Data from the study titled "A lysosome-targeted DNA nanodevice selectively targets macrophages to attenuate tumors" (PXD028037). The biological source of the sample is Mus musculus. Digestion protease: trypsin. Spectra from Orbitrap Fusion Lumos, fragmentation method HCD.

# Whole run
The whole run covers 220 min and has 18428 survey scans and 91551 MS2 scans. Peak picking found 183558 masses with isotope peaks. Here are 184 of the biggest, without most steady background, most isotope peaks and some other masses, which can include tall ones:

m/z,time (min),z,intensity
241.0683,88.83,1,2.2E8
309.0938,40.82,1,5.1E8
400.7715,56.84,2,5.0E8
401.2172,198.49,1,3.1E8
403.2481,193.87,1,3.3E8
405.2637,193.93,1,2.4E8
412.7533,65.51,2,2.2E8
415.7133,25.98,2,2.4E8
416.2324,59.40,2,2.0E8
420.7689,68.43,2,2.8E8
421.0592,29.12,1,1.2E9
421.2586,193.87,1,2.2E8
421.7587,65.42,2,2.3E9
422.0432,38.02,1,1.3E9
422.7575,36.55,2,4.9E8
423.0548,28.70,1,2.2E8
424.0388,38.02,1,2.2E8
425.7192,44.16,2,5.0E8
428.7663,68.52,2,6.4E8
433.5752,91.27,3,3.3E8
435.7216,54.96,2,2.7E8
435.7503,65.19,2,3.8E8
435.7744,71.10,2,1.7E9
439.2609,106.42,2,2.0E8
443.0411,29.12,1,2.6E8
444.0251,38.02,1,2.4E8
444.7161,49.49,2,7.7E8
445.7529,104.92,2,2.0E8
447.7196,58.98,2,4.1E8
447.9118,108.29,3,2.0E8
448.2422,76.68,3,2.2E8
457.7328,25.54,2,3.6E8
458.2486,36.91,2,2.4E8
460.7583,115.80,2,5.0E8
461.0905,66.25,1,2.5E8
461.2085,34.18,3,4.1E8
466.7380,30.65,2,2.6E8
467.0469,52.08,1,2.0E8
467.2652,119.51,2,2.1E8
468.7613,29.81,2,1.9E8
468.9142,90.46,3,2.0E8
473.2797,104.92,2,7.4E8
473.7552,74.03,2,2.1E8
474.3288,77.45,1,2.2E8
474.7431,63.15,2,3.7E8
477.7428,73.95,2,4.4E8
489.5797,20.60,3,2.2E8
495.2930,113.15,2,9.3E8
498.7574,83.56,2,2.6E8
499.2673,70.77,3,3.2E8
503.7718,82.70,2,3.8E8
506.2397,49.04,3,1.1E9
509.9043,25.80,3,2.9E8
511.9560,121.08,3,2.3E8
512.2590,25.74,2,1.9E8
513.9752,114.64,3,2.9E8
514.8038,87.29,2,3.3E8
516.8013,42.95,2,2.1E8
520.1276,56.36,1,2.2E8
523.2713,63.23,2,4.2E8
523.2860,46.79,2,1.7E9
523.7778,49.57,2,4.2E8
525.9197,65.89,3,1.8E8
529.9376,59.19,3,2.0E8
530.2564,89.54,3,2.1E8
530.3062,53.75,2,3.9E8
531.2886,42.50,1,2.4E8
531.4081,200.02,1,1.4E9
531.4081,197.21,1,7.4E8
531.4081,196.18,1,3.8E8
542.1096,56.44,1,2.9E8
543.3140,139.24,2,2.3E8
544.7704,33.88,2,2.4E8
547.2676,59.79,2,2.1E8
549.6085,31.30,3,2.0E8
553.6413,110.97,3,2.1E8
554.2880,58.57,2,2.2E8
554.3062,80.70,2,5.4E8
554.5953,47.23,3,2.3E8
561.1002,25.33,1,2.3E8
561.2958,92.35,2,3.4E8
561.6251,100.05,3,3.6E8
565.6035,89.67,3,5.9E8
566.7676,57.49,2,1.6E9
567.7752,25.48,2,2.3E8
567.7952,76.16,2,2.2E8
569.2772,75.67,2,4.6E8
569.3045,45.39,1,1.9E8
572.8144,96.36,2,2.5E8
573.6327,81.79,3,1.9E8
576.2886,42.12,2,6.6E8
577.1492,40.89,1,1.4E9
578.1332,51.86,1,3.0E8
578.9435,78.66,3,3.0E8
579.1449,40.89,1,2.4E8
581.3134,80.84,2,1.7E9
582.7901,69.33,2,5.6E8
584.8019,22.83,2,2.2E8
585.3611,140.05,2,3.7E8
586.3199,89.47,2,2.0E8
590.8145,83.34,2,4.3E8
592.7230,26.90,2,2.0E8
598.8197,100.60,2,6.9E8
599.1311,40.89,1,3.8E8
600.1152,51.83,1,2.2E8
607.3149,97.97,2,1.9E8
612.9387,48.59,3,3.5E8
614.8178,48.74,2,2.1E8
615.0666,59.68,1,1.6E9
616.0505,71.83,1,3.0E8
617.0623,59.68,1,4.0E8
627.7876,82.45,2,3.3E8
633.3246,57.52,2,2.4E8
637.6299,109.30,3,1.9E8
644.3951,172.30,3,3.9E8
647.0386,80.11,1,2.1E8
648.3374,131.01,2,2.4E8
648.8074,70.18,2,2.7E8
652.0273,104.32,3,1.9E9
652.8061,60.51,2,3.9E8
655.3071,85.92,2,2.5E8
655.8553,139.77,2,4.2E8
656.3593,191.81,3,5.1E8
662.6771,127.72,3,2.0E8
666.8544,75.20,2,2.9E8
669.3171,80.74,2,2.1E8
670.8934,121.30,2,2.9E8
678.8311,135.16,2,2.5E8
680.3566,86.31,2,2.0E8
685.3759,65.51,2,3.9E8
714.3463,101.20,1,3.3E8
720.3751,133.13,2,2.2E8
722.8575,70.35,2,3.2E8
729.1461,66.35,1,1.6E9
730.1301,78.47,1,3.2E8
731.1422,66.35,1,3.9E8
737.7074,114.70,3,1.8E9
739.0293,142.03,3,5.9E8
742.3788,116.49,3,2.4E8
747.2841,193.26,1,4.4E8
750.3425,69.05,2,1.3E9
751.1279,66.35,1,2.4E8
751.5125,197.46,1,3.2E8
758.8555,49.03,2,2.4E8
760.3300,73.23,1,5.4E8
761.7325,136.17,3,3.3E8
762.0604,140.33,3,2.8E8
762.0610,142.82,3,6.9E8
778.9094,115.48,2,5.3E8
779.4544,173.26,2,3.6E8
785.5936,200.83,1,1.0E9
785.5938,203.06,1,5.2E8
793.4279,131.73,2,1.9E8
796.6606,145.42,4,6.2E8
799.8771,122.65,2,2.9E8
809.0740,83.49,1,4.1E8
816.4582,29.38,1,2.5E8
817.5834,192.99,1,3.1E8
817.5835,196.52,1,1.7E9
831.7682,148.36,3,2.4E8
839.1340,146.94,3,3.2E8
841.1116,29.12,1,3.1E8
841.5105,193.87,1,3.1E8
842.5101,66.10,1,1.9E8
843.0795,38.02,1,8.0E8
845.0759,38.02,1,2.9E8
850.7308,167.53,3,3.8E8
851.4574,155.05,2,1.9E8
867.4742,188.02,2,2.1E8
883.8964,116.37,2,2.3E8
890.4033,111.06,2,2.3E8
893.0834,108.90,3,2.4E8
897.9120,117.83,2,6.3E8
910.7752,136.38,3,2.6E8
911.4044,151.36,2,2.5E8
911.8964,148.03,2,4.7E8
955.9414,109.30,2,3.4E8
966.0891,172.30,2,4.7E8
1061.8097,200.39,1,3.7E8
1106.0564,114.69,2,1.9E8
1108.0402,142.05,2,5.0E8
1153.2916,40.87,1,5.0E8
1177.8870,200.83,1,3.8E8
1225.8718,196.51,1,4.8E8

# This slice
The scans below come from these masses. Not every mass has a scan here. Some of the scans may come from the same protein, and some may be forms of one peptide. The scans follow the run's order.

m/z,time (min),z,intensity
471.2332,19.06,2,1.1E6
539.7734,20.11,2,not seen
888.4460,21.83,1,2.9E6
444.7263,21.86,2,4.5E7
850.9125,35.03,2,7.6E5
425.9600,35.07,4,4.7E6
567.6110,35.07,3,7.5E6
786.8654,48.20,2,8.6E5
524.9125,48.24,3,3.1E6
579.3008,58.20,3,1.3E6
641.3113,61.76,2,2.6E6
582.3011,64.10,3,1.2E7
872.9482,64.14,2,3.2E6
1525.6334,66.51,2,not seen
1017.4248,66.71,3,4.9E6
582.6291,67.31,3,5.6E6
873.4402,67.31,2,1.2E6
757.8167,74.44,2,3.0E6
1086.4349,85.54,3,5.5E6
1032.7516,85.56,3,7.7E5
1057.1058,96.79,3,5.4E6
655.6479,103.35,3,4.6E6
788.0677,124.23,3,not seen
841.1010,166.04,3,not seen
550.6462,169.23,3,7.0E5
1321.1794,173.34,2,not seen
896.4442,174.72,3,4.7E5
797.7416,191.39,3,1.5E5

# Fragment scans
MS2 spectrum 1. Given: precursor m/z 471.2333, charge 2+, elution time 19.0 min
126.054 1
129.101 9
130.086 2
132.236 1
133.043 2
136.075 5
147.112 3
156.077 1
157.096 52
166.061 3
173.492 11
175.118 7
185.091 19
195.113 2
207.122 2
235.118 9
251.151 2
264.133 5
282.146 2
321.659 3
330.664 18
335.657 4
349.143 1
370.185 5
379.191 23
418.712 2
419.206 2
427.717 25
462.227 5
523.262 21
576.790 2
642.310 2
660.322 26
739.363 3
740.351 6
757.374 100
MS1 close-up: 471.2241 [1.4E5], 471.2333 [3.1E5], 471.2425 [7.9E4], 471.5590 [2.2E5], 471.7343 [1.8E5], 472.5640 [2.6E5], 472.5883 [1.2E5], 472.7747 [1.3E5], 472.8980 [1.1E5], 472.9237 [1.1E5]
Sequences that fit:
#1 SPPHSNFR (0.99)
From: Integrin alpha-M (Itgam, P05555)
Ion assignments: 157.096 is a2 | 175.118 is y1 | 185.091 is b2 | 195.113 is int(PP) | 207.122 is int(PH-CO) | 235.118 is int(PH) | 264.133 is b3-H2O | 282.146 is b3 | 321.659 is y5-H2O^2 | 330.664 is y5^2 | 370.185 is y6-H2O^2 | 379.191 is y6^2 | 418.712 is y7-H2O^2 | 419.206 is b4 | 427.717 is y7^2 | 462.227 is prec-H2O^2 | 523.262 is y4 | 642.310 is y5-H2O | 660.322 is y5 | 739.363 is y6-H2O | 740.351 is y6-NH3 | 757.374 is y6

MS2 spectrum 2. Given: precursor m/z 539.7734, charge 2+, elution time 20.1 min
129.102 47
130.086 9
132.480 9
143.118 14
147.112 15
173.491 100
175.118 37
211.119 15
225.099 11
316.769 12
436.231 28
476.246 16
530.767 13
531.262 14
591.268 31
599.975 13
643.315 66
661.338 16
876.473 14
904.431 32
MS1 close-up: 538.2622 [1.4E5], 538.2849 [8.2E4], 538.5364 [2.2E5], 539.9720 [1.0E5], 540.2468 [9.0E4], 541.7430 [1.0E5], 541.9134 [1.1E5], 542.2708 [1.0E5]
Sequences that fit:
#1 (pyro)-QPARPQNER (0.90)
From: Phosphofurin acidic cluster sorting protein 2 (Pacs2, Q3V3Q7)
Ion assignments: 175.118 is y1 | 436.231 is b4 | 530.767 is prec-H2O^2 | 531.262 is prec-NH3^2 | 643.315 is y5 | 661.338 is b6 | 904.431 is b8

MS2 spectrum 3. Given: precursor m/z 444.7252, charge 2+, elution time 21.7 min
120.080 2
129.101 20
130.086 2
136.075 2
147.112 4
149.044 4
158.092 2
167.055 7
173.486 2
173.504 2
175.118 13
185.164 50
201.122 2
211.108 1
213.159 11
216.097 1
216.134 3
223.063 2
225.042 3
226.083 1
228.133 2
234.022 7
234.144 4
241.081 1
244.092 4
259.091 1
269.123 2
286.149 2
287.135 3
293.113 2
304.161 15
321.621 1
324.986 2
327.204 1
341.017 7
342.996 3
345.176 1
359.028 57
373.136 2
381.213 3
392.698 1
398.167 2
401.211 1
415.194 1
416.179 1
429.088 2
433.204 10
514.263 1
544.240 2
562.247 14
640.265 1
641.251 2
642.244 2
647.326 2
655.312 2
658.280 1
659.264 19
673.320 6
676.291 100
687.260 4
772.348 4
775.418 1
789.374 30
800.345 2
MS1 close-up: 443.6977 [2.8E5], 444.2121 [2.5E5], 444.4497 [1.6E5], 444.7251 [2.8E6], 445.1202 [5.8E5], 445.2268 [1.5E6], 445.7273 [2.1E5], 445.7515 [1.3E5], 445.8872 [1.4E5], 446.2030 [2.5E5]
Sequences that fit:
#1 VLNEEER (0.99)
From: Catalase (Cat, P24270)
Ion assignments: 158.092 is y1-NH3 | 175.118 is y1 | 185.164 is a2 | 213.159 is b2 | 216.097 is int(NE-CO) | 226.083 is int(NE-H2O) | 228.133 is int(LN) | 241.081 is int(EE-H2O) | 244.092 is int(NE) | 259.091 is int(EE) | 286.149 is y2-H2O | 287.135 is y2-NH3 | 304.161 is y2 | 327.204 is b3 | 373.136 is int(NEE) | 415.194 is y3-H2O | 416.179 is y3-NH3 | 433.204 is y3 | 544.240 is y4-H2O | 562.247 is y4 | 658.280 is y5-H2O | 659.264 is y5-NH3 | 676.291 is y5 | 772.348 is y6-NH3 | 789.374 is y6

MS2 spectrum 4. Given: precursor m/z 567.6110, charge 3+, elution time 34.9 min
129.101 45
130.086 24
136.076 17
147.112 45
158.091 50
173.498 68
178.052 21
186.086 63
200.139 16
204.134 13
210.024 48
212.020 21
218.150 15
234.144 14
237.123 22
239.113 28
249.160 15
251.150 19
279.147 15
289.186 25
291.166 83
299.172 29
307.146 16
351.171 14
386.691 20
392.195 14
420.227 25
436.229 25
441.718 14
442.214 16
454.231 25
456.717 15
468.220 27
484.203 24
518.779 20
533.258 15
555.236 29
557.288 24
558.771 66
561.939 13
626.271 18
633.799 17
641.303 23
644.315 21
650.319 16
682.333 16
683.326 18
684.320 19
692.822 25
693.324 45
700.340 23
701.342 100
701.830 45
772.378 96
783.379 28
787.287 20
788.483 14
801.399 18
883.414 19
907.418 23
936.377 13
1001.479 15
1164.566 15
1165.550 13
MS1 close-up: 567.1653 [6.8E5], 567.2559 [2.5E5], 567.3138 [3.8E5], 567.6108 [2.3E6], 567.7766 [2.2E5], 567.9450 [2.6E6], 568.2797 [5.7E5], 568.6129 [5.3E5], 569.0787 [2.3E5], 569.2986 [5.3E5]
Sequences that fit:
#1 NAIHTYTQAGSHMAAK (0.99)
From: Catalase (Cat, P24270)
Ion assignments: 129.101 is y1-H2O | 130.086 is y1-NH3 | 136.076 is imm(Y) | 147.112 is y1 | 158.091 is a2 | 186.086 is b2 | 200.139 is y2-H2O | 218.150 is y2 | 239.113 is int(HT) | 251.150 is int(IH) | 279.147 is y5^2 | 289.186 is y3 | 299.172 is b3 | 351.171 is y7^2 | 386.691 is y8^2 | 392.195 is b7-H2O^2 | 420.227 is y4 | 436.229 is b4 | 441.718 is y9-H2O^2 | 442.214 is y9-NH3^2 | 456.717 is b8-NH3^2 | 468.220 is y13^3 | 557.288 is y5 | 561.939 is prec-NH3^3 | 641.303 is b12^2 | 644.315 is y6 | 682.333 is b6-H2O | 683.326 is b6-NH3 | 684.320 is y7-NH3 | 692.822 is y13-H2O^2 | 693.324 is y13-NH3^2 | 700.340 is b6 | 701.342 is y7 | 701.830 is y13^2 | 772.378 is y8 | 783.379 is b7-H2O | 801.399 is b7 | 883.414 is y9-NH3 | 1001.479 is y10 | 1164.566 is y11

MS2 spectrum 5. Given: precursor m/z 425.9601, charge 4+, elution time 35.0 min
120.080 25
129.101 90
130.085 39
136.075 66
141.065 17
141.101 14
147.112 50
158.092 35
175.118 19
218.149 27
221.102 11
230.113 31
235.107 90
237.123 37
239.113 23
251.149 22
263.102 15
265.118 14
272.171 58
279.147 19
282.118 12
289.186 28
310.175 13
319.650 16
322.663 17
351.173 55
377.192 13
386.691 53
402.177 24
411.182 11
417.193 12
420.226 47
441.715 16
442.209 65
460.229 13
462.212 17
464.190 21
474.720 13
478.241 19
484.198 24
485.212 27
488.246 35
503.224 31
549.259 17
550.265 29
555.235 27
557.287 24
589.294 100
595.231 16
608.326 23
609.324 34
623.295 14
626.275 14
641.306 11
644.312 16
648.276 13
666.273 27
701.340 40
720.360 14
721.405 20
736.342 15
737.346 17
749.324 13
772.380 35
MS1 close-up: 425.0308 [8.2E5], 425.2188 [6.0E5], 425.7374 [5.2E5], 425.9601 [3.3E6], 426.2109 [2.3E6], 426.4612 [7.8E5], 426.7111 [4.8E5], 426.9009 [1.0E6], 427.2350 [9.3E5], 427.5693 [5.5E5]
The same neutral mass as scan 4, at another charge and at about the same time. Recurring here: that scan's y4, y5, y5^2, y6, y7, y7^2, y8 and y8^2.
Sequences that fit:
#1 NAIHTYTQAGSHMAAK (0.99)
From: Catalase (Cat, P24270)
Ion assignments: 129.101 is y1-H2O | 130.085 is y1-NH3 | 136.075 is imm(Y) | 147.112 is y1 | 158.092 is a2 | 218.149 is y2 | 279.147 is y5^2 | 282.118 is int(GSH) | 289.186 is y3 | 322.663 is y6^2 | 351.173 is y7^2 | 386.691 is y8^2 | 402.177 is int(HTY) | 411.182 is int(HMAA) | 420.226 is y4 | 441.715 is y9-H2O^2 | 442.209 is y9-NH3^2 | 503.224 is int(HTYT) | 557.287 is y5 | 641.306 is b12^2 | 644.312 is y6 | 701.340 is y7 | 772.380 is y8

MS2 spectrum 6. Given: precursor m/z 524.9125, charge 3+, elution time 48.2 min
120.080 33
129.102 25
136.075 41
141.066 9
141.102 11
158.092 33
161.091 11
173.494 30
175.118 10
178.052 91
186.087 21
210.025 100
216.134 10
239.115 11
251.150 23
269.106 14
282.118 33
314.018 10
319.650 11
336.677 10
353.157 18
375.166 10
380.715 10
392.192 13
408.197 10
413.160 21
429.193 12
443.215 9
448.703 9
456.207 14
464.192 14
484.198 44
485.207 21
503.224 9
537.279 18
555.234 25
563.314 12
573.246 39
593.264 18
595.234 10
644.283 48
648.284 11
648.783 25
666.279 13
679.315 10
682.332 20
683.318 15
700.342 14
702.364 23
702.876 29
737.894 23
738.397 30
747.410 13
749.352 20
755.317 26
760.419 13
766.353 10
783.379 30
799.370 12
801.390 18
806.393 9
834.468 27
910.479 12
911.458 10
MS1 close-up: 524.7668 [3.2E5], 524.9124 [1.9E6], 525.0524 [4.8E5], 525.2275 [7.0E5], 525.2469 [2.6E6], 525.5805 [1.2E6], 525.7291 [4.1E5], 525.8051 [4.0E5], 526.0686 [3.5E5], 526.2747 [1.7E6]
Compared with scan 4, this peptide measures about 128.10 Da lighter. The peaks in common include scan 4's b2, b6 and b7. Moved by the same mass: scan 4's y3 to 161.091 (y2 here), y5 to 429.193 (y4 here), y7 to 573.246 (y6 here), y8 to 644.283 (y7 here).
Sequences that fit:
#1 NAIHTYTQAGSHMAA (0.99)
From: Catalase (Cat, P24270)
Ion assignments: 136.075 is imm(Y) | 158.092 is a2 | 161.091 is y2 | 186.087 is b2 | 282.118 is int(GSH) | 353.157 is int(AGSH) | 392.192 is b7-H2O^2 | 413.160 is int(GSHM) | 429.193 is y4 | 503.224 is int(HTYT) | 537.279 is b5 | 555.234 is y6-H2O | 573.246 is y6 | 644.283 is y7 | 682.332 is b6-H2O | 683.318 is b6-NH3 | 700.342 is b6 | 755.317 is y8-NH3 | 783.379 is b7-H2O | 801.390 is b7

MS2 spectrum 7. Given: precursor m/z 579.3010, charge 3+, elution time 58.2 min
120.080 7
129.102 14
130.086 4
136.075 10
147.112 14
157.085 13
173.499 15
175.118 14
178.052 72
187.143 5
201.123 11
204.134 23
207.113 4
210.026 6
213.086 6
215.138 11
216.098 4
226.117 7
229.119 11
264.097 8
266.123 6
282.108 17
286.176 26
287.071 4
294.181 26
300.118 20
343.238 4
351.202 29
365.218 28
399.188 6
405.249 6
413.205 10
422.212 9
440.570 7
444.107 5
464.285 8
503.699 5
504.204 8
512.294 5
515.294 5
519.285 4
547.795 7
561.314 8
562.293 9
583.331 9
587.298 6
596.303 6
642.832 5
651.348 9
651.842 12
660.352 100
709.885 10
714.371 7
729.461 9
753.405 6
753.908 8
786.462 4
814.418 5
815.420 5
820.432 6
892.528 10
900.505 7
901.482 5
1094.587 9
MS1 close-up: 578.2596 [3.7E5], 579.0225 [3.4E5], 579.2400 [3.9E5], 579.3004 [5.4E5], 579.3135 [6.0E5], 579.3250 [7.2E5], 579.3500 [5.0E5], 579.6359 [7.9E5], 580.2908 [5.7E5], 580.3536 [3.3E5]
Sequences that fit:
#1 (ac)-STSVPQGHNWTRPVK (0.99)
From: Cytochrome c oxidase assembly factor 4 homolog, mitochondrial (COA4, Q8BT51)
Ion assignments: 129.102 is y1-H2O | 130.086 is y1-NH3 | 147.112 is y1 | 213.086 is b2-H2O | 300.118 is b3-H2O | 343.238 is y3 | 399.188 is b4-H2O | 519.285 is y8^2 | 547.795 is y9^2 | 651.348 is y11-H2O^2 | 651.842 is y11-NH3^2 | 660.352 is y11^2 | 709.885 is y12^2 | 753.405 is y13^2 | 753.908 is y13^2 iso1 | 786.462 is y6 | 900.505 is y7 | 1094.587 is y9

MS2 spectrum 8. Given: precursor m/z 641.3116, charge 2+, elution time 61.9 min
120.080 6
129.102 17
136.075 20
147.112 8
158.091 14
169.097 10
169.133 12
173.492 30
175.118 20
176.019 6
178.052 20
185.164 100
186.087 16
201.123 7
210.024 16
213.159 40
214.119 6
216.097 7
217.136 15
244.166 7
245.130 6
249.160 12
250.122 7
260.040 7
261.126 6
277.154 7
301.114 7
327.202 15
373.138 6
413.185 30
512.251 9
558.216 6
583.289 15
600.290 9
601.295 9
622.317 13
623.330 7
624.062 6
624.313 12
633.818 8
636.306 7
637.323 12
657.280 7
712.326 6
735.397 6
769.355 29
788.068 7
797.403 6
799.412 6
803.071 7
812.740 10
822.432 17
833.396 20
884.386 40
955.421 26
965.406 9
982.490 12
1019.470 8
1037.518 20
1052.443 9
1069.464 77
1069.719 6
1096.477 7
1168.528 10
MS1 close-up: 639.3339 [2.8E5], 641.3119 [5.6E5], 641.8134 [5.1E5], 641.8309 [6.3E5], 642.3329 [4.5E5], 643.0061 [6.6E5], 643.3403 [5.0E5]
Sequences that fit:
#1 LVNADGEAVYCK (0.99)
From: Catalase (Cat, P24270)
Ion assignments: 129.102 is y1-H2O | 136.075 is imm(Y) | 147.112 is y1 | 158.091 is int(NA-CO) | 185.164 is a2 | 186.087 is int(NA) | 213.159 is b2 | 214.119 is int(VN) | 250.122 is y2 | 301.114 is int(NAD) | 327.202 is b3 | 373.138 is int(ADGE) | 413.185 is y3 | 512.251 is y4 | 583.289 is y5 | 712.326 is y6 | 769.355 is y7 | 884.386 is y8 | 955.421 is y9 | 1052.443 is y10-NH3 | 1069.464 is y10 | 1168.528 is y11

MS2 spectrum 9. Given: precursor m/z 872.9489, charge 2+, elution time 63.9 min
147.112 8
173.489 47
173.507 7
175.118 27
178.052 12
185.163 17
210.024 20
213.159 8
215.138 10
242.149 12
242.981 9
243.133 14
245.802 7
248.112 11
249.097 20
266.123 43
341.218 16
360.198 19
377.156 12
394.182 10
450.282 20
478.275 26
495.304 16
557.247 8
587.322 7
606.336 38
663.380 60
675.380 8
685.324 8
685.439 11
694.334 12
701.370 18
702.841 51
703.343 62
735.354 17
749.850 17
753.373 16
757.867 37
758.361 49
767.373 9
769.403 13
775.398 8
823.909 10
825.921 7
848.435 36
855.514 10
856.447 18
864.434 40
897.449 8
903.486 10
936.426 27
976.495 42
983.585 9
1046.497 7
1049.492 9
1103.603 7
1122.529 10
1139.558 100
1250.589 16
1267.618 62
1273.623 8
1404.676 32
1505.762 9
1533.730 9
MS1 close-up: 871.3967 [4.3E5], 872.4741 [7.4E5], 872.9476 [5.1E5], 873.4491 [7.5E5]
Sequences that fit:
#1 VIQHQYQFNNLGQR (0.99)
From: Integrin alpha-M (Itgam, P05555)
Ion assignments: 175.118 is y1 | 185.163 is a2 | 213.159 is b2 | 242.149 is int(IQ) | 266.123 is int(QH) | 341.218 is b3 | 360.198 is y3 | 394.182 is int(QHQ) | 450.282 is a4 | 478.275 is b4 | 557.247 is int(QHQY) | 587.322 is y5 | 606.336 is b5 | 694.334 is y11-NH3^2 | 701.370 is y6 | 702.841 is y11^2 | 703.343 is y11^2 iso1 | 758.361 is y12-NH3^2 | 769.403 is b6 | 848.435 is y7 | 864.434 is prec-NH3^2 | 897.449 is b7 | 976.495 is y8 | 1122.529 is y9-NH3 | 1139.558 is y9 | 1250.589 is y10-NH3 | 1267.618 is y10 | 1404.676 is y11

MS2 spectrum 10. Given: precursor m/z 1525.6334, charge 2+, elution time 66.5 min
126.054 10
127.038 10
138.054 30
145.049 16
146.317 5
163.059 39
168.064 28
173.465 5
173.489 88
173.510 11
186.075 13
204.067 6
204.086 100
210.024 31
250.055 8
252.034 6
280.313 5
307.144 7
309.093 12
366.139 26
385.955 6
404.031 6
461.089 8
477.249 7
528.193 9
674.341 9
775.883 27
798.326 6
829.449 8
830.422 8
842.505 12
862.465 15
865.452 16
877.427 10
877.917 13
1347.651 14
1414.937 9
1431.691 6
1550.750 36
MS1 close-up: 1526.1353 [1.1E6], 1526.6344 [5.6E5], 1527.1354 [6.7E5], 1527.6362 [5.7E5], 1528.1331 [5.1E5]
Sequences that fit: none found

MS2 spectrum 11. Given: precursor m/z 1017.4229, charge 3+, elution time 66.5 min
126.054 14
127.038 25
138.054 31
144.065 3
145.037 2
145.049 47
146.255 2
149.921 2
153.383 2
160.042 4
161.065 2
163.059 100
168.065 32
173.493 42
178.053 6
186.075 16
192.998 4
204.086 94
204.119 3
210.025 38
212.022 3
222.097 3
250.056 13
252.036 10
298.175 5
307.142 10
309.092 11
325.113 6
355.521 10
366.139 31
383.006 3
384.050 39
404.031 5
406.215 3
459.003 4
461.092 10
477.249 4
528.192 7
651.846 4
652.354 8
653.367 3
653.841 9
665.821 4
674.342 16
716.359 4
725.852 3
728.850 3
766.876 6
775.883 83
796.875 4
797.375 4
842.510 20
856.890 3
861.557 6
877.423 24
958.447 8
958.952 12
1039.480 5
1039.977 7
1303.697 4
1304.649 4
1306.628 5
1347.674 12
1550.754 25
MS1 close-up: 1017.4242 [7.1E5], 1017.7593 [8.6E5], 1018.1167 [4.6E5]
Sequences that fit:
#1 TPVLN(HexNAc2Hex8)C(cam)SVAVC(cam)K (0.90)
From: Integrin alpha-M (Itgam, P05555)
Ion assignments: 138.054 is ox HexNAc fragment | 144.065 is ox HexNAc fragment | 168.065 is ox HexNAc-2H2O | 186.075 is ox HexNAc-H2O | 204.086 is ox HexNAc | 298.175 is b3 | 307.142 is y2 | 366.139 is ox HexHexNAc | 406.215 is y3 | 477.249 is y4 | 528.192 is ox Hex2HexNAc | 674.342 is Y0^2 | 775.883 is Y1^2 | 877.423 is Y2^2 | 958.447 is Y3^2 | 958.952 is Y3^2 iso1 | 1039.480 is Y4^2 | 1039.977 is Y4^2 iso1 | 1347.674 is Y0 | 1550.754 is Y1

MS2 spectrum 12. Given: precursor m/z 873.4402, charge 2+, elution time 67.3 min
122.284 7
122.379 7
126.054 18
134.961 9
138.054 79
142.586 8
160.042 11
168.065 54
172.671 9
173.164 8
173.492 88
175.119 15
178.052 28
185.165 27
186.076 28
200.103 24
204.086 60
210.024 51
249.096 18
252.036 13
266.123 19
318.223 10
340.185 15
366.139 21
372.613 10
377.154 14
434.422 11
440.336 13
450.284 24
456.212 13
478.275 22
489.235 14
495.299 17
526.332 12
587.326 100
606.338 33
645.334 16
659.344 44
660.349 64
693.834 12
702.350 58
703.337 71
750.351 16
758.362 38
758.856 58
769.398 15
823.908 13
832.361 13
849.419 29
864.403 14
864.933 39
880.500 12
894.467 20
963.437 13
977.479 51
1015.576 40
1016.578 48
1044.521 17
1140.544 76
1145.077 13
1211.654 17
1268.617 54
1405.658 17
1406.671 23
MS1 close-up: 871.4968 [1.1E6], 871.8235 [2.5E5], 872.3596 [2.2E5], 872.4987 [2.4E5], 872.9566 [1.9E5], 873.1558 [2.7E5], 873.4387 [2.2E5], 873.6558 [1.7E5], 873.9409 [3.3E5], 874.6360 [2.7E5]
Against scan 9, the neutral mass is about 0.98 Da heavier. Shared peaks include scan 9's b4, b5, b6, y1 and y5. Shifted by that mass: scan 9's y6 to 702.350, y7 to 849.419, y8 to 977.479, y9 to 1140.544, y10 to 1268.617.
Sequences that fit:
#1 VIQHQYQFN(deam)NLGQR (0.98)
From: Integrin alpha-M (Itgam, P05555)
Ion assignments: 175.119 is y1 | 185.165 is a2 | 450.284 is a4 | 478.275 is b4 | 489.235 is y8^2 | 587.326 is y5 | 606.338 is b5 | 693.834 is b11^2 | 702.350 is y6 | 703.337 is y11^2 | 758.856 is y12-NH3^2 | 769.398 is b6 | 823.908 is y13^2 | 849.419 is y7 | 864.933 is prec-NH3^2 | 977.479 is y8 | 1044.521 is b8 | 1140.544 is y9 | 1268.617 is y10 | 1405.658 is y11 | 1406.671 is y11 iso1

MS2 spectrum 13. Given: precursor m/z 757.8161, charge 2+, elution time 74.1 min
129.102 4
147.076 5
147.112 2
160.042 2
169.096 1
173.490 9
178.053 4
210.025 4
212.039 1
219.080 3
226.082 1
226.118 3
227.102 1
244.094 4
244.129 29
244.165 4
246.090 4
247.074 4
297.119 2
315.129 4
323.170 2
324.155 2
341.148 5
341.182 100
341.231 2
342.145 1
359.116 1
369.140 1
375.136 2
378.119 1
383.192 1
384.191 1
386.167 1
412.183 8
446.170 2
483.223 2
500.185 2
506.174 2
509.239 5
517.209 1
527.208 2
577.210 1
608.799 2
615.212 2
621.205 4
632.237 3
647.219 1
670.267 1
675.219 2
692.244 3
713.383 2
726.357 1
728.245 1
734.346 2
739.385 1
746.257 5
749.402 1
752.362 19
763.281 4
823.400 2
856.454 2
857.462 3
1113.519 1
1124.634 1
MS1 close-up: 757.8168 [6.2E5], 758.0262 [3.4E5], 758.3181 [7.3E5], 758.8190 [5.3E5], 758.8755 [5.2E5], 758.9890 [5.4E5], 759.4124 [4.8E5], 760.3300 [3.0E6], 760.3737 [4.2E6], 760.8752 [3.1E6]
Sequences that fit:
#1 DMMNEAAPQDAPPQ (0.99)
From: Integrin alpha-M (Itgam, P05555)
Ion assignments: 147.076 is y1 | 219.080 is a2 | 226.082 is int(NE-H2O) | 226.118 is y2-H2O | 227.102 is y2-NH3 | 244.094 is int(NE) | 244.129 is y2 | 246.090 is int(MN) | 247.074 is b2 | 324.155 is y3-NH3 | 341.148 is int(PQD) | 341.182 is y3 | 375.136 is int(MNE) | 378.119 is b3 | 386.167 is int(NEAA) | 412.183 is int(APQD) | 446.170 is int(MNEA) | 506.174 is int(MMNE) | 509.239 is y5-H2O | 621.205 is b5 | 675.219 is b6-NH3 | 692.244 is b6 | 734.346 is y7-H2O | 746.257 is b7-NH3 | 752.362 is y7 | 763.281 is b7 | 823.400 is y8

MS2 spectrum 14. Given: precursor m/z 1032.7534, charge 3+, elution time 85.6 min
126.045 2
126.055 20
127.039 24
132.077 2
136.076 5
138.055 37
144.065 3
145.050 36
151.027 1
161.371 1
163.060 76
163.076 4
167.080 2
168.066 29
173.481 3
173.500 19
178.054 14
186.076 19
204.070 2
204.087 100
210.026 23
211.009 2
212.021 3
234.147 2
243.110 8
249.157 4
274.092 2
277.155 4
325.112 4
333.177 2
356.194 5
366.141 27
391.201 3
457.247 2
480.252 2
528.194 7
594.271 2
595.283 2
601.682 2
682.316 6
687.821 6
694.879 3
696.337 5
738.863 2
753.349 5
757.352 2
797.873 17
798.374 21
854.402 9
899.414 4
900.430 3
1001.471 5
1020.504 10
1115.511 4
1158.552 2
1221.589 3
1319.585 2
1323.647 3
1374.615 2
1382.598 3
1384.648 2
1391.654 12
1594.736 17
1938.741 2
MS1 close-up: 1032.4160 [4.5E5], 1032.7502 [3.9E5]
Sequences that fit:
#1 YLN(HexNAc2Hex8)FTASEMTSK picked at isotope +2 (0.90)
From: Integrin alpha-M (Itgam, P05555)
Ion assignments: 136.076 is imm(Y) | 138.055 is ox HexNAc fragment | 144.065 is ox HexNAc fragment | 168.066 is ox HexNAc-2H2O | 186.076 is ox HexNAc-H2O | 204.087 is ox HexNAc | 234.147 is y2 | 277.155 is b2 | 366.141 is ox HexHexNAc | 391.201 is b3 | 528.194 is ox Hex2HexNAc | 595.283 is y5 | 682.316 is y6 | 696.337 is Y0^2 | 753.349 is y7 | 797.873 is Y1^2 | 798.374 is Y1^2 iso1 | 854.402 is y8 | 899.414 is Y2^2 | 1001.471 is y9 | 1115.511 is y10 | 1391.654 is Y0 | 1594.736 is Y1

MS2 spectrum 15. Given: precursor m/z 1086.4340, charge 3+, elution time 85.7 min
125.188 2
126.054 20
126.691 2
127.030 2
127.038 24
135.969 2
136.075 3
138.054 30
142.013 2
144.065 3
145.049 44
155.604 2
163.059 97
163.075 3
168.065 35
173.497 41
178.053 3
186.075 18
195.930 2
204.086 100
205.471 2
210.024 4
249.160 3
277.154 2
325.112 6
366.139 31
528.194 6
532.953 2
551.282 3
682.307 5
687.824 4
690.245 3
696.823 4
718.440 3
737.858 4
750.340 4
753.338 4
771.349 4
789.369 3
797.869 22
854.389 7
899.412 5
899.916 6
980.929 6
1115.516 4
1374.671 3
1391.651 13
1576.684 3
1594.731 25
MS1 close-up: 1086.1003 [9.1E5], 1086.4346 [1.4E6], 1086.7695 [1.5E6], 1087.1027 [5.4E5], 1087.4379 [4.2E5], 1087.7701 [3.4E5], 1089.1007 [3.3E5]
Sequences that fit:
#1 YLN(HexNAc2Hex9)FTASEMTSK picked at isotope +1 (0.90)
From: Integrin alpha-M (Itgam, P05555)
Ion assignments: 136.075 is imm(Y) | 138.054 is ox HexNAc fragment | 144.065 is ox HexNAc fragment | 168.065 is ox HexNAc-2H2O | 186.075 is ox HexNAc-H2O | 204.086 is ox HexNAc | 249.160 is a2 | 277.154 is b2 | 366.139 is ox HexHexNAc | 528.194 is ox Hex2HexNAc | 682.307 is y6 | 753.338 is y7 | 797.869 is Y1^2 | 854.389 is y8 | 899.412 is Y2^2 | 899.916 is Y2^2 iso1 | 1391.651 is Y0 | 1594.731 is Y1

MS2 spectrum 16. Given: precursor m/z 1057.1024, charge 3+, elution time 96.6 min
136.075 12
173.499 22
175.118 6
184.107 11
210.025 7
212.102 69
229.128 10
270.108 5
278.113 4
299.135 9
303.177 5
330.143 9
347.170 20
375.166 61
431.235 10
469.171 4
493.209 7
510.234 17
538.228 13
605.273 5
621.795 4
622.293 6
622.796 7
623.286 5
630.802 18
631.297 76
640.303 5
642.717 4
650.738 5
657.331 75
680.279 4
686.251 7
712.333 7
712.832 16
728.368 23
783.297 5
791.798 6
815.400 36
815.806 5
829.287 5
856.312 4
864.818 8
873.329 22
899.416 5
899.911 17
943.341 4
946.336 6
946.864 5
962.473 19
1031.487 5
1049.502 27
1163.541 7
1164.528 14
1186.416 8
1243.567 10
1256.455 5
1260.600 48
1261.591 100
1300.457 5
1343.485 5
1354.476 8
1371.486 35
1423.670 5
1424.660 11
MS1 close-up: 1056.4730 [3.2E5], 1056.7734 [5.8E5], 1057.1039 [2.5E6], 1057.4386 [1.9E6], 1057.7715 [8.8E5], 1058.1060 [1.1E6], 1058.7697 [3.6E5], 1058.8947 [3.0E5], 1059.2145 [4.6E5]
Sequences that fit:
#1 DGPMC(cam)MHDNQGGAPNYYPN(deam)SFSAPEQQR (0.80)
#2 DGPMC(cam)MHDNQGGAPNYYPNSFSAPEQQR picked at isotope +1 (0.20)
From: Catalase (Cat, P24270)
Ion assignments, assuming the first: 136.075 is imm(Y) | 175.118 is y1 | 184.107 is int(PN-CO) | 212.102 is int(PN) | 270.108 is b3 | 278.113 is int(NY) | 303.177 is y2 | 375.166 is int(PNY) | 431.235 is y3 | 538.228 is int(PNYY) | 622.293 is y11-H2O^2 | 622.796 is y11-H2O^2 iso1 | 631.297 is y11^2 | 640.303 is y5-NH3 | 650.738 is b12^2 | 657.331 is y5 | 686.251 is b13^2 | 712.832 is y12^2 | 728.368 is y6 | 783.297 is b15-NH3^2 | 791.798 is b15^2 | 815.400 is y7 | 829.287 is b7 | 864.818 is b16-NH3^2 | 873.329 is b16^2 | 899.911 is y15^2 | 946.336 is b17-NH3^2 | 962.473 is y8 | 1031.487 is y9-H2O | 1049.502 is y9 | 1164.528 is y10 | 1186.416 is b10 | 1243.567 is y11-H2O | 1261.591 is y11 | 1300.457 is b12 | 1354.476 is b13-NH3 | 1371.486 is b13 | 1424.660 is y12

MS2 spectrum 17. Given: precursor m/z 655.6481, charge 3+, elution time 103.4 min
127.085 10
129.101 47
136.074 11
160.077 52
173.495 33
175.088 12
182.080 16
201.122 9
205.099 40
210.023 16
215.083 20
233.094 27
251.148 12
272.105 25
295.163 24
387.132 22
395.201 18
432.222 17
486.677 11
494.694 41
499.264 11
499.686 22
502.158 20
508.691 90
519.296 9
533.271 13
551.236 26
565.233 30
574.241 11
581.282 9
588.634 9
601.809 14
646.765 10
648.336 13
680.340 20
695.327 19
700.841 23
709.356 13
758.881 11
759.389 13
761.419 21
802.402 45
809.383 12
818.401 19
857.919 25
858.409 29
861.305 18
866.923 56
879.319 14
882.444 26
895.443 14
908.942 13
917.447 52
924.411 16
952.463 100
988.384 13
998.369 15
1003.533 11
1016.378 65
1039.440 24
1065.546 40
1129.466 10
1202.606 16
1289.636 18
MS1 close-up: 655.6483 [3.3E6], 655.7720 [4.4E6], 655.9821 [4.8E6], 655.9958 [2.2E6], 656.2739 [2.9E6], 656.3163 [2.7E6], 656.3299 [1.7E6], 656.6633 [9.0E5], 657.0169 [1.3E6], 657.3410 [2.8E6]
Sequences that fit:
#1 MTESVQSHIGSLNWGYR (0.99)
From: Thioredoxin reductase 1, cytoplasmic (Txnrd1, Q9JMH6)
Ion assignments: 136.074 is imm(Y) | 201.122 is int(SL) | 205.099 is a2 | 215.083 is b2-H2O | 233.094 is b2 | 251.148 is int(HI) | 395.201 is y3 | 581.282 is y4 | 601.809 is y10^2 | 695.327 is y5 | 700.841 is y12-NH3^2 | 709.356 is y12^2 | 758.881 is y13^2 | 759.389 is y13^2 iso1 | 802.402 is y14^2 | 857.919 is y15-H2O^2 | 858.409 is y15-NH3^2 | 866.923 is y15^2 | 895.443 is y7 | 917.447 is y16^2 | 952.463 is y8 | 1065.546 is y9 | 1202.606 is y10 | 1289.636 is y11

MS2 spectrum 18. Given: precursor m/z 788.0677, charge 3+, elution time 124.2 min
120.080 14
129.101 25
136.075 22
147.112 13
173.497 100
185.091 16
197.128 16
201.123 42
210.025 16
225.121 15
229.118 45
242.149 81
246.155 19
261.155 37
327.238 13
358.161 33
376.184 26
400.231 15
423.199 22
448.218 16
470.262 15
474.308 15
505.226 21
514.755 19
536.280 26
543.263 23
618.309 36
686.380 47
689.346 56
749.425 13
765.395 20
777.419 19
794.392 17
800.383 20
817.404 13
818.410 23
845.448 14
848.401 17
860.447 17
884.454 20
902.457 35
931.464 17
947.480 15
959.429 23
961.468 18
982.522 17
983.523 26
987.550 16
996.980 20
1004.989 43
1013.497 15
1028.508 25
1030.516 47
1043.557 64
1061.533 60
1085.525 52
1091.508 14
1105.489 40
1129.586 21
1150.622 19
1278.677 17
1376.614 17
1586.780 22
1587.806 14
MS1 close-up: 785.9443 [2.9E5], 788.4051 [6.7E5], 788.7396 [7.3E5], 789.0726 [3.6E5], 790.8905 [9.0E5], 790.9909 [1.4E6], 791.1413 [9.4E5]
Sequences that fit:
#1 DLFNKLEAQSSVQDTPDIVSR (0.90)
From: Phosphofurin acidic cluster sorting protein 2 (Pacs2, Q3V3Q7)
Ion assignments: 120.080 is imm(F) | 201.123 is a2 | 229.118 is b2 | 376.184 is b3 | 474.308 is y4 | 686.380 is y6 | 860.447 is b7 | 884.454 is y8-H2O | 902.457 is y8 | 1013.497 is y9-NH3 | 1030.516 is y9 | 1085.525 is b20-H2O^2 | 1129.586 is y10
Likely interfering peptide: AGILDLGHPIYQGPNQALEDNK/3 at m/z 788.40, with 147.112 is y1 | 242.149 is b3 | 261.155 is y2 | 470.262 is b5 | 505.226 is y4 | 618.309 is y5 | 689.346 is y6 | 777.419 is b8 | 817.404 is y7 | 1150.622 is b11 | 1278.677 is b12 | 1586.780 is y14

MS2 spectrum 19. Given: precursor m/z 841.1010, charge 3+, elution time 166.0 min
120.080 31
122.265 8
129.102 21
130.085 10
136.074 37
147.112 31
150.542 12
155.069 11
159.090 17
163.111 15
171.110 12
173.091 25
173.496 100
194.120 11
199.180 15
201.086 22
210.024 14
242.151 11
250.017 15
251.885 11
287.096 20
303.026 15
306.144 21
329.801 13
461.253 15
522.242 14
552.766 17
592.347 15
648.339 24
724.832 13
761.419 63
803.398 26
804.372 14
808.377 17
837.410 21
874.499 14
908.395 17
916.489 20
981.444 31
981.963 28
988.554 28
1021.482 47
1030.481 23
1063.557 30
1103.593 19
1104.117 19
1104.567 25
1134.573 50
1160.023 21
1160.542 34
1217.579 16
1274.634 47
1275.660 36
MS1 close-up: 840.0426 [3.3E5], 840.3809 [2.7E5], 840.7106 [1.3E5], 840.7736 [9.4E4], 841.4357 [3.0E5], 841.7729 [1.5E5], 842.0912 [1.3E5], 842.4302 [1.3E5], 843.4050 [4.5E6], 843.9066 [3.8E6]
Sequences that fit:
#1 EDYTGKDVLILGGGDGGILC(cam)EIVK (0.90)
From: Spermine synthase (Sms, P97355)
Ion assignments: 129.102 is y1-H2O | 130.085 is y1-NH3 | 136.074 is imm(Y) | 147.112 is y1 | 287.096 is int(GGGD) | 648.339 is y5 | 761.419 is y6 | 874.499 is y7 | 908.395 is b8 | 988.554 is y9 | 1021.482 is b9 | 1103.593 is y10 | 1134.573 is b10 | 1274.634 is y13

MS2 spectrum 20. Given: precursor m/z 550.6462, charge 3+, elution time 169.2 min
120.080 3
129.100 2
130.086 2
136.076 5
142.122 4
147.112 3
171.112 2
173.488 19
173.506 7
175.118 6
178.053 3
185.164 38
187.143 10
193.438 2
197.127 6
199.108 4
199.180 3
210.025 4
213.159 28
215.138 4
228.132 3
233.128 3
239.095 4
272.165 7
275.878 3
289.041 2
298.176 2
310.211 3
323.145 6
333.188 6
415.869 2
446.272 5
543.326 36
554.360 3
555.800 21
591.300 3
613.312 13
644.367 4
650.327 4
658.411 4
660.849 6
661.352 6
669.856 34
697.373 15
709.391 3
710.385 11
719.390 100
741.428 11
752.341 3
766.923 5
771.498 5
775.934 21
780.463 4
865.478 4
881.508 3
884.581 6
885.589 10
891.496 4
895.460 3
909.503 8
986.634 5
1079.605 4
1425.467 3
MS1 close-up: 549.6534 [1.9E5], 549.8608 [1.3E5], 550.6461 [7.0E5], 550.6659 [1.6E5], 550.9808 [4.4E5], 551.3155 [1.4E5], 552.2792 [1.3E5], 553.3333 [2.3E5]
Sequences that fit:
#1 VLVLDFVTPTPLGTR, carrying a sodium ion in place of a proton (+21.982 Da) at an undetermined site (0.90)
From: Thioredoxin reductase 1, cytoplasmic (Txnrd1, Q9JMH6)
Ion assignments: 120.080 is imm(F) | 171.112 is int(LG) | 175.118 is y1 | 185.164 is a2 | 199.108 is int(TP) | 213.159 is b2 | 272.165 is y5^2 | 298.176 is int(VTP) | 333.188 is y3 | 446.272 is y4 | 543.326 is y5 | 613.312 is y11^2 | 644.367 is y6 | 660.849 is y12-H2O^2 | 661.352 is y12-NH3^2 | 669.856 is y12^2 | 709.391 is b6 | 710.385 is y13-H2O^2 | 719.390 is y13^2 | 741.428 is y7 | 766.923 is y14-H2O^2 | 775.934 is y14^2 | 881.508 is a8 | 891.496 is b8-H2O | 909.503 is b8

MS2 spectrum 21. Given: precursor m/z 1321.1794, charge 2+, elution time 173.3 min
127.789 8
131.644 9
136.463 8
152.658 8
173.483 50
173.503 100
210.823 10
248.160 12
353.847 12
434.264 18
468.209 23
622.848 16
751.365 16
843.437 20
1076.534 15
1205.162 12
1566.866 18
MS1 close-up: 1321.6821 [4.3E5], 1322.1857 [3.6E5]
Sequences that fit:
#1 (pyro)-QQLDSTIGIHPVC(cam)AEIFTTLSVTK (0.60)
#2 other (0.40)
From: Thioredoxin reductase 1, cytoplasmic (Txnrd1, Q9JMH6), if the peptide is right
Ion assignments: 248.160 is y2 | 434.264 is y4 | 468.209 is b4 | 751.365 is b7-H2O | 843.437 is y15-NH3^2 | 1076.534 is b10

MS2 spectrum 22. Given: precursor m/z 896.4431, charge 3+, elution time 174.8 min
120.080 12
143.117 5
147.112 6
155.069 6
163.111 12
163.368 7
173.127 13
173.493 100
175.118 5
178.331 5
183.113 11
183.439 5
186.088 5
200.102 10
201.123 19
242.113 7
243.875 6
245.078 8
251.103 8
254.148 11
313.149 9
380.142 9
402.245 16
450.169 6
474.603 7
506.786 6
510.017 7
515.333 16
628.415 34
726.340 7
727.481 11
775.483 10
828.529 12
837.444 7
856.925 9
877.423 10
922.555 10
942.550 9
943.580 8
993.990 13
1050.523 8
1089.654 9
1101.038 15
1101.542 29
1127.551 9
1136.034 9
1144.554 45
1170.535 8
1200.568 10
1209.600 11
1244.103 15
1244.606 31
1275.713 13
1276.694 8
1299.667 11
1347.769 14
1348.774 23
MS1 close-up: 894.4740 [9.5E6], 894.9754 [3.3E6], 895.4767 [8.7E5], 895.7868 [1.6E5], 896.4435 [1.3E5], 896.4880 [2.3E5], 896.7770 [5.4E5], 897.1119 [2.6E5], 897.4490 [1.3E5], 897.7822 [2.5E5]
Sequences that fit:
#1 VTAQSTNSEETIEGEFNTVLLAVGR with a sodium ion in place of a proton (+21.982 Da); the site is not settled (0.90)
From: Thioredoxin reductase 1, cytoplasmic (Txnrd1, Q9JMH6)
Ion assignments: 120.080 is imm(F) | 173.127 is a2 | 175.118 is y1 | 183.113 is b2-H2O | 201.123 is b2 | 254.148 is b3-H2O | 402.245 is y4 | 515.333 is y5 | 628.415 is y6 | 727.481 is y7 | 828.529 is y8 | 1050.523 is y19^2 | 1089.654 is y10 | 1101.038 is y20^2 | 1101.542 is y20^2 iso1 | 1136.034 is y21-NH3^2 | 1144.554 is y21^2 | 1244.103 is y23^2 | 1244.606 is y23^2 iso1 | 1275.713 is y12

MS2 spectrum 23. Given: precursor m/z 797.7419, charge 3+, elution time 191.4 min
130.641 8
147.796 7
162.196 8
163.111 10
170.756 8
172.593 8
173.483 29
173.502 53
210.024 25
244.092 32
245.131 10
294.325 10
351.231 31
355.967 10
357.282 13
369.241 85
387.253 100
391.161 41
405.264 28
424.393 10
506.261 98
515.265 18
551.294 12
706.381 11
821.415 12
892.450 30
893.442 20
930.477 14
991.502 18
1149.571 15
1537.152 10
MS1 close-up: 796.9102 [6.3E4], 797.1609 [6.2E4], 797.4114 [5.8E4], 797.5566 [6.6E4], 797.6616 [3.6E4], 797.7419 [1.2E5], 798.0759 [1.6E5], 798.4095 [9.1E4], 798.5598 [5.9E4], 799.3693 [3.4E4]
Sequences that fit:
#1 NEFLSPELVAAASAVADSLPFDK (0.90)
From: Small ribosomal subunit protein mS31 (Mrps31, Q61733)
Ion assignments: 244.092 is b2 | 391.161 is b3 | 506.261 is y4 | 706.381 is y6 | 821.415 is y7 | 892.450 is y8 | 991.502 is y9 | 1149.571 is y11

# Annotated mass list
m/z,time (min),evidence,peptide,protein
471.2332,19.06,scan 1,SPPHSNFR,Itgam
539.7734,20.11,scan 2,(pyro)-QPARPQNER,Pacs2
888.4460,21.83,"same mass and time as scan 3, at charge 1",VLNEEER,Cat
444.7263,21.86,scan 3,VLNEEER,Cat
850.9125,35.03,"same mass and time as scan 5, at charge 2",NAIHTYTQAGSHMAAK,Cat
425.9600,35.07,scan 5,NAIHTYTQAGSHMAAK,Cat
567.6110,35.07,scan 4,NAIHTYTQAGSHMAAK,Cat
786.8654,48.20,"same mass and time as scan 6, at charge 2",NAIHTYTQAGSHMAA,Cat
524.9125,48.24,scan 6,NAIHTYTQAGSHMAA,Cat
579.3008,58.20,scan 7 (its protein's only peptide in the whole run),(ac)-STSVPQGHNWTRPVK,COA4 (rests on one peptide)
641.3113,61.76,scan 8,LVNADGEAVYCK,Cat
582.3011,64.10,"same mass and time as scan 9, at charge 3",VIQHQYQFNNLGQR,Itgam
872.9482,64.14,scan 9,VIQHQYQFNNLGQR,Itgam
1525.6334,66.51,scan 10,unknown,-
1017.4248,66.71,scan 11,TPVLN(HexNAc2Hex8)C(cam)SVAVC(cam)K,Itgam
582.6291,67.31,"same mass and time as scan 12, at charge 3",VIQHQYQFN(deam)NLGQR,Itgam
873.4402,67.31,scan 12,VIQHQYQFN(deam)NLGQR,Itgam
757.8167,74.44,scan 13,DMMNEAAPQDAPPQ,Itgam
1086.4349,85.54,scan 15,YLN(HexNAc2Hex9)FTASEMTSK picked at isotope +1,Itgam
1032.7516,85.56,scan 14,YLN(HexNAc2Hex8)FTASEMTSK picked at isotope +2,Itgam
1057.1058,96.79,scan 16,DGPMC(cam)MHDNQGGAPNYYPN(deam)SFSAPEQQR (uncertain),Cat
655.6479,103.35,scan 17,MTESVQSHIGSLNWGYR,Txnrd1
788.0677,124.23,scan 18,DLFNKLEAQSSVQDTPDIVSR,Pacs2
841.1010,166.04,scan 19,EDYTGKDVLILGGGDGGILC(cam)EIVK,Sms
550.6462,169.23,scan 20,VLVLDFVTPTPLGTR + a sodium ion in place of a proton (+21.982 Da) (site open),Txnrd1
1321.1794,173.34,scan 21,(pyro)-QQLDSTIGIHPVC(cam)AEIFTTLSVTK (uncertain),"Txnrd1, if the peptide is right"
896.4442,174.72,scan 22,VTAQSTNSEETIEGEFNTVLLAVGR with a sodium ion in place of a proton (+21.982 Da); the site is not settled,Txnrd1
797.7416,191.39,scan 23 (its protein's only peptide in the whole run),NEFLSPELVAAASAVADSLPFDK,Mrps31 (rests on one peptide)

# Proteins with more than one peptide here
- Scans 1, 9, 11, 12, 13, 14 and 15: 5 peptides of Integrin alpha-M (Itgam, P05555). These scans cover residues 939-964, 1005-1012, 1018-1029 and 1140-1153 of its 1153 residues.
- Scans 2 and 18: 2 peptides of Phosphofurin acidic cluster sorting protein 2 (Pacs2, Q3V3Q7). These scans cover residues 413-421 and 587-607 of its 862 residues.
- Scans 3, 4, 5, 6, 8 and 16: 5 peptides of Catalase (Cat, P24270). These scans cover residues 222-233, 389-416, 450-456 and 507-522 of its 527 residues.
- Scans 17, 20 and 22: 3 peptides of Thioredoxin reductase 1, cytoplasmic (Txnrd1, Q9JMH6). These scans cover residues 152-166, 215-231 and 383-407 of its 613 residues. Scan 21 may belong here too.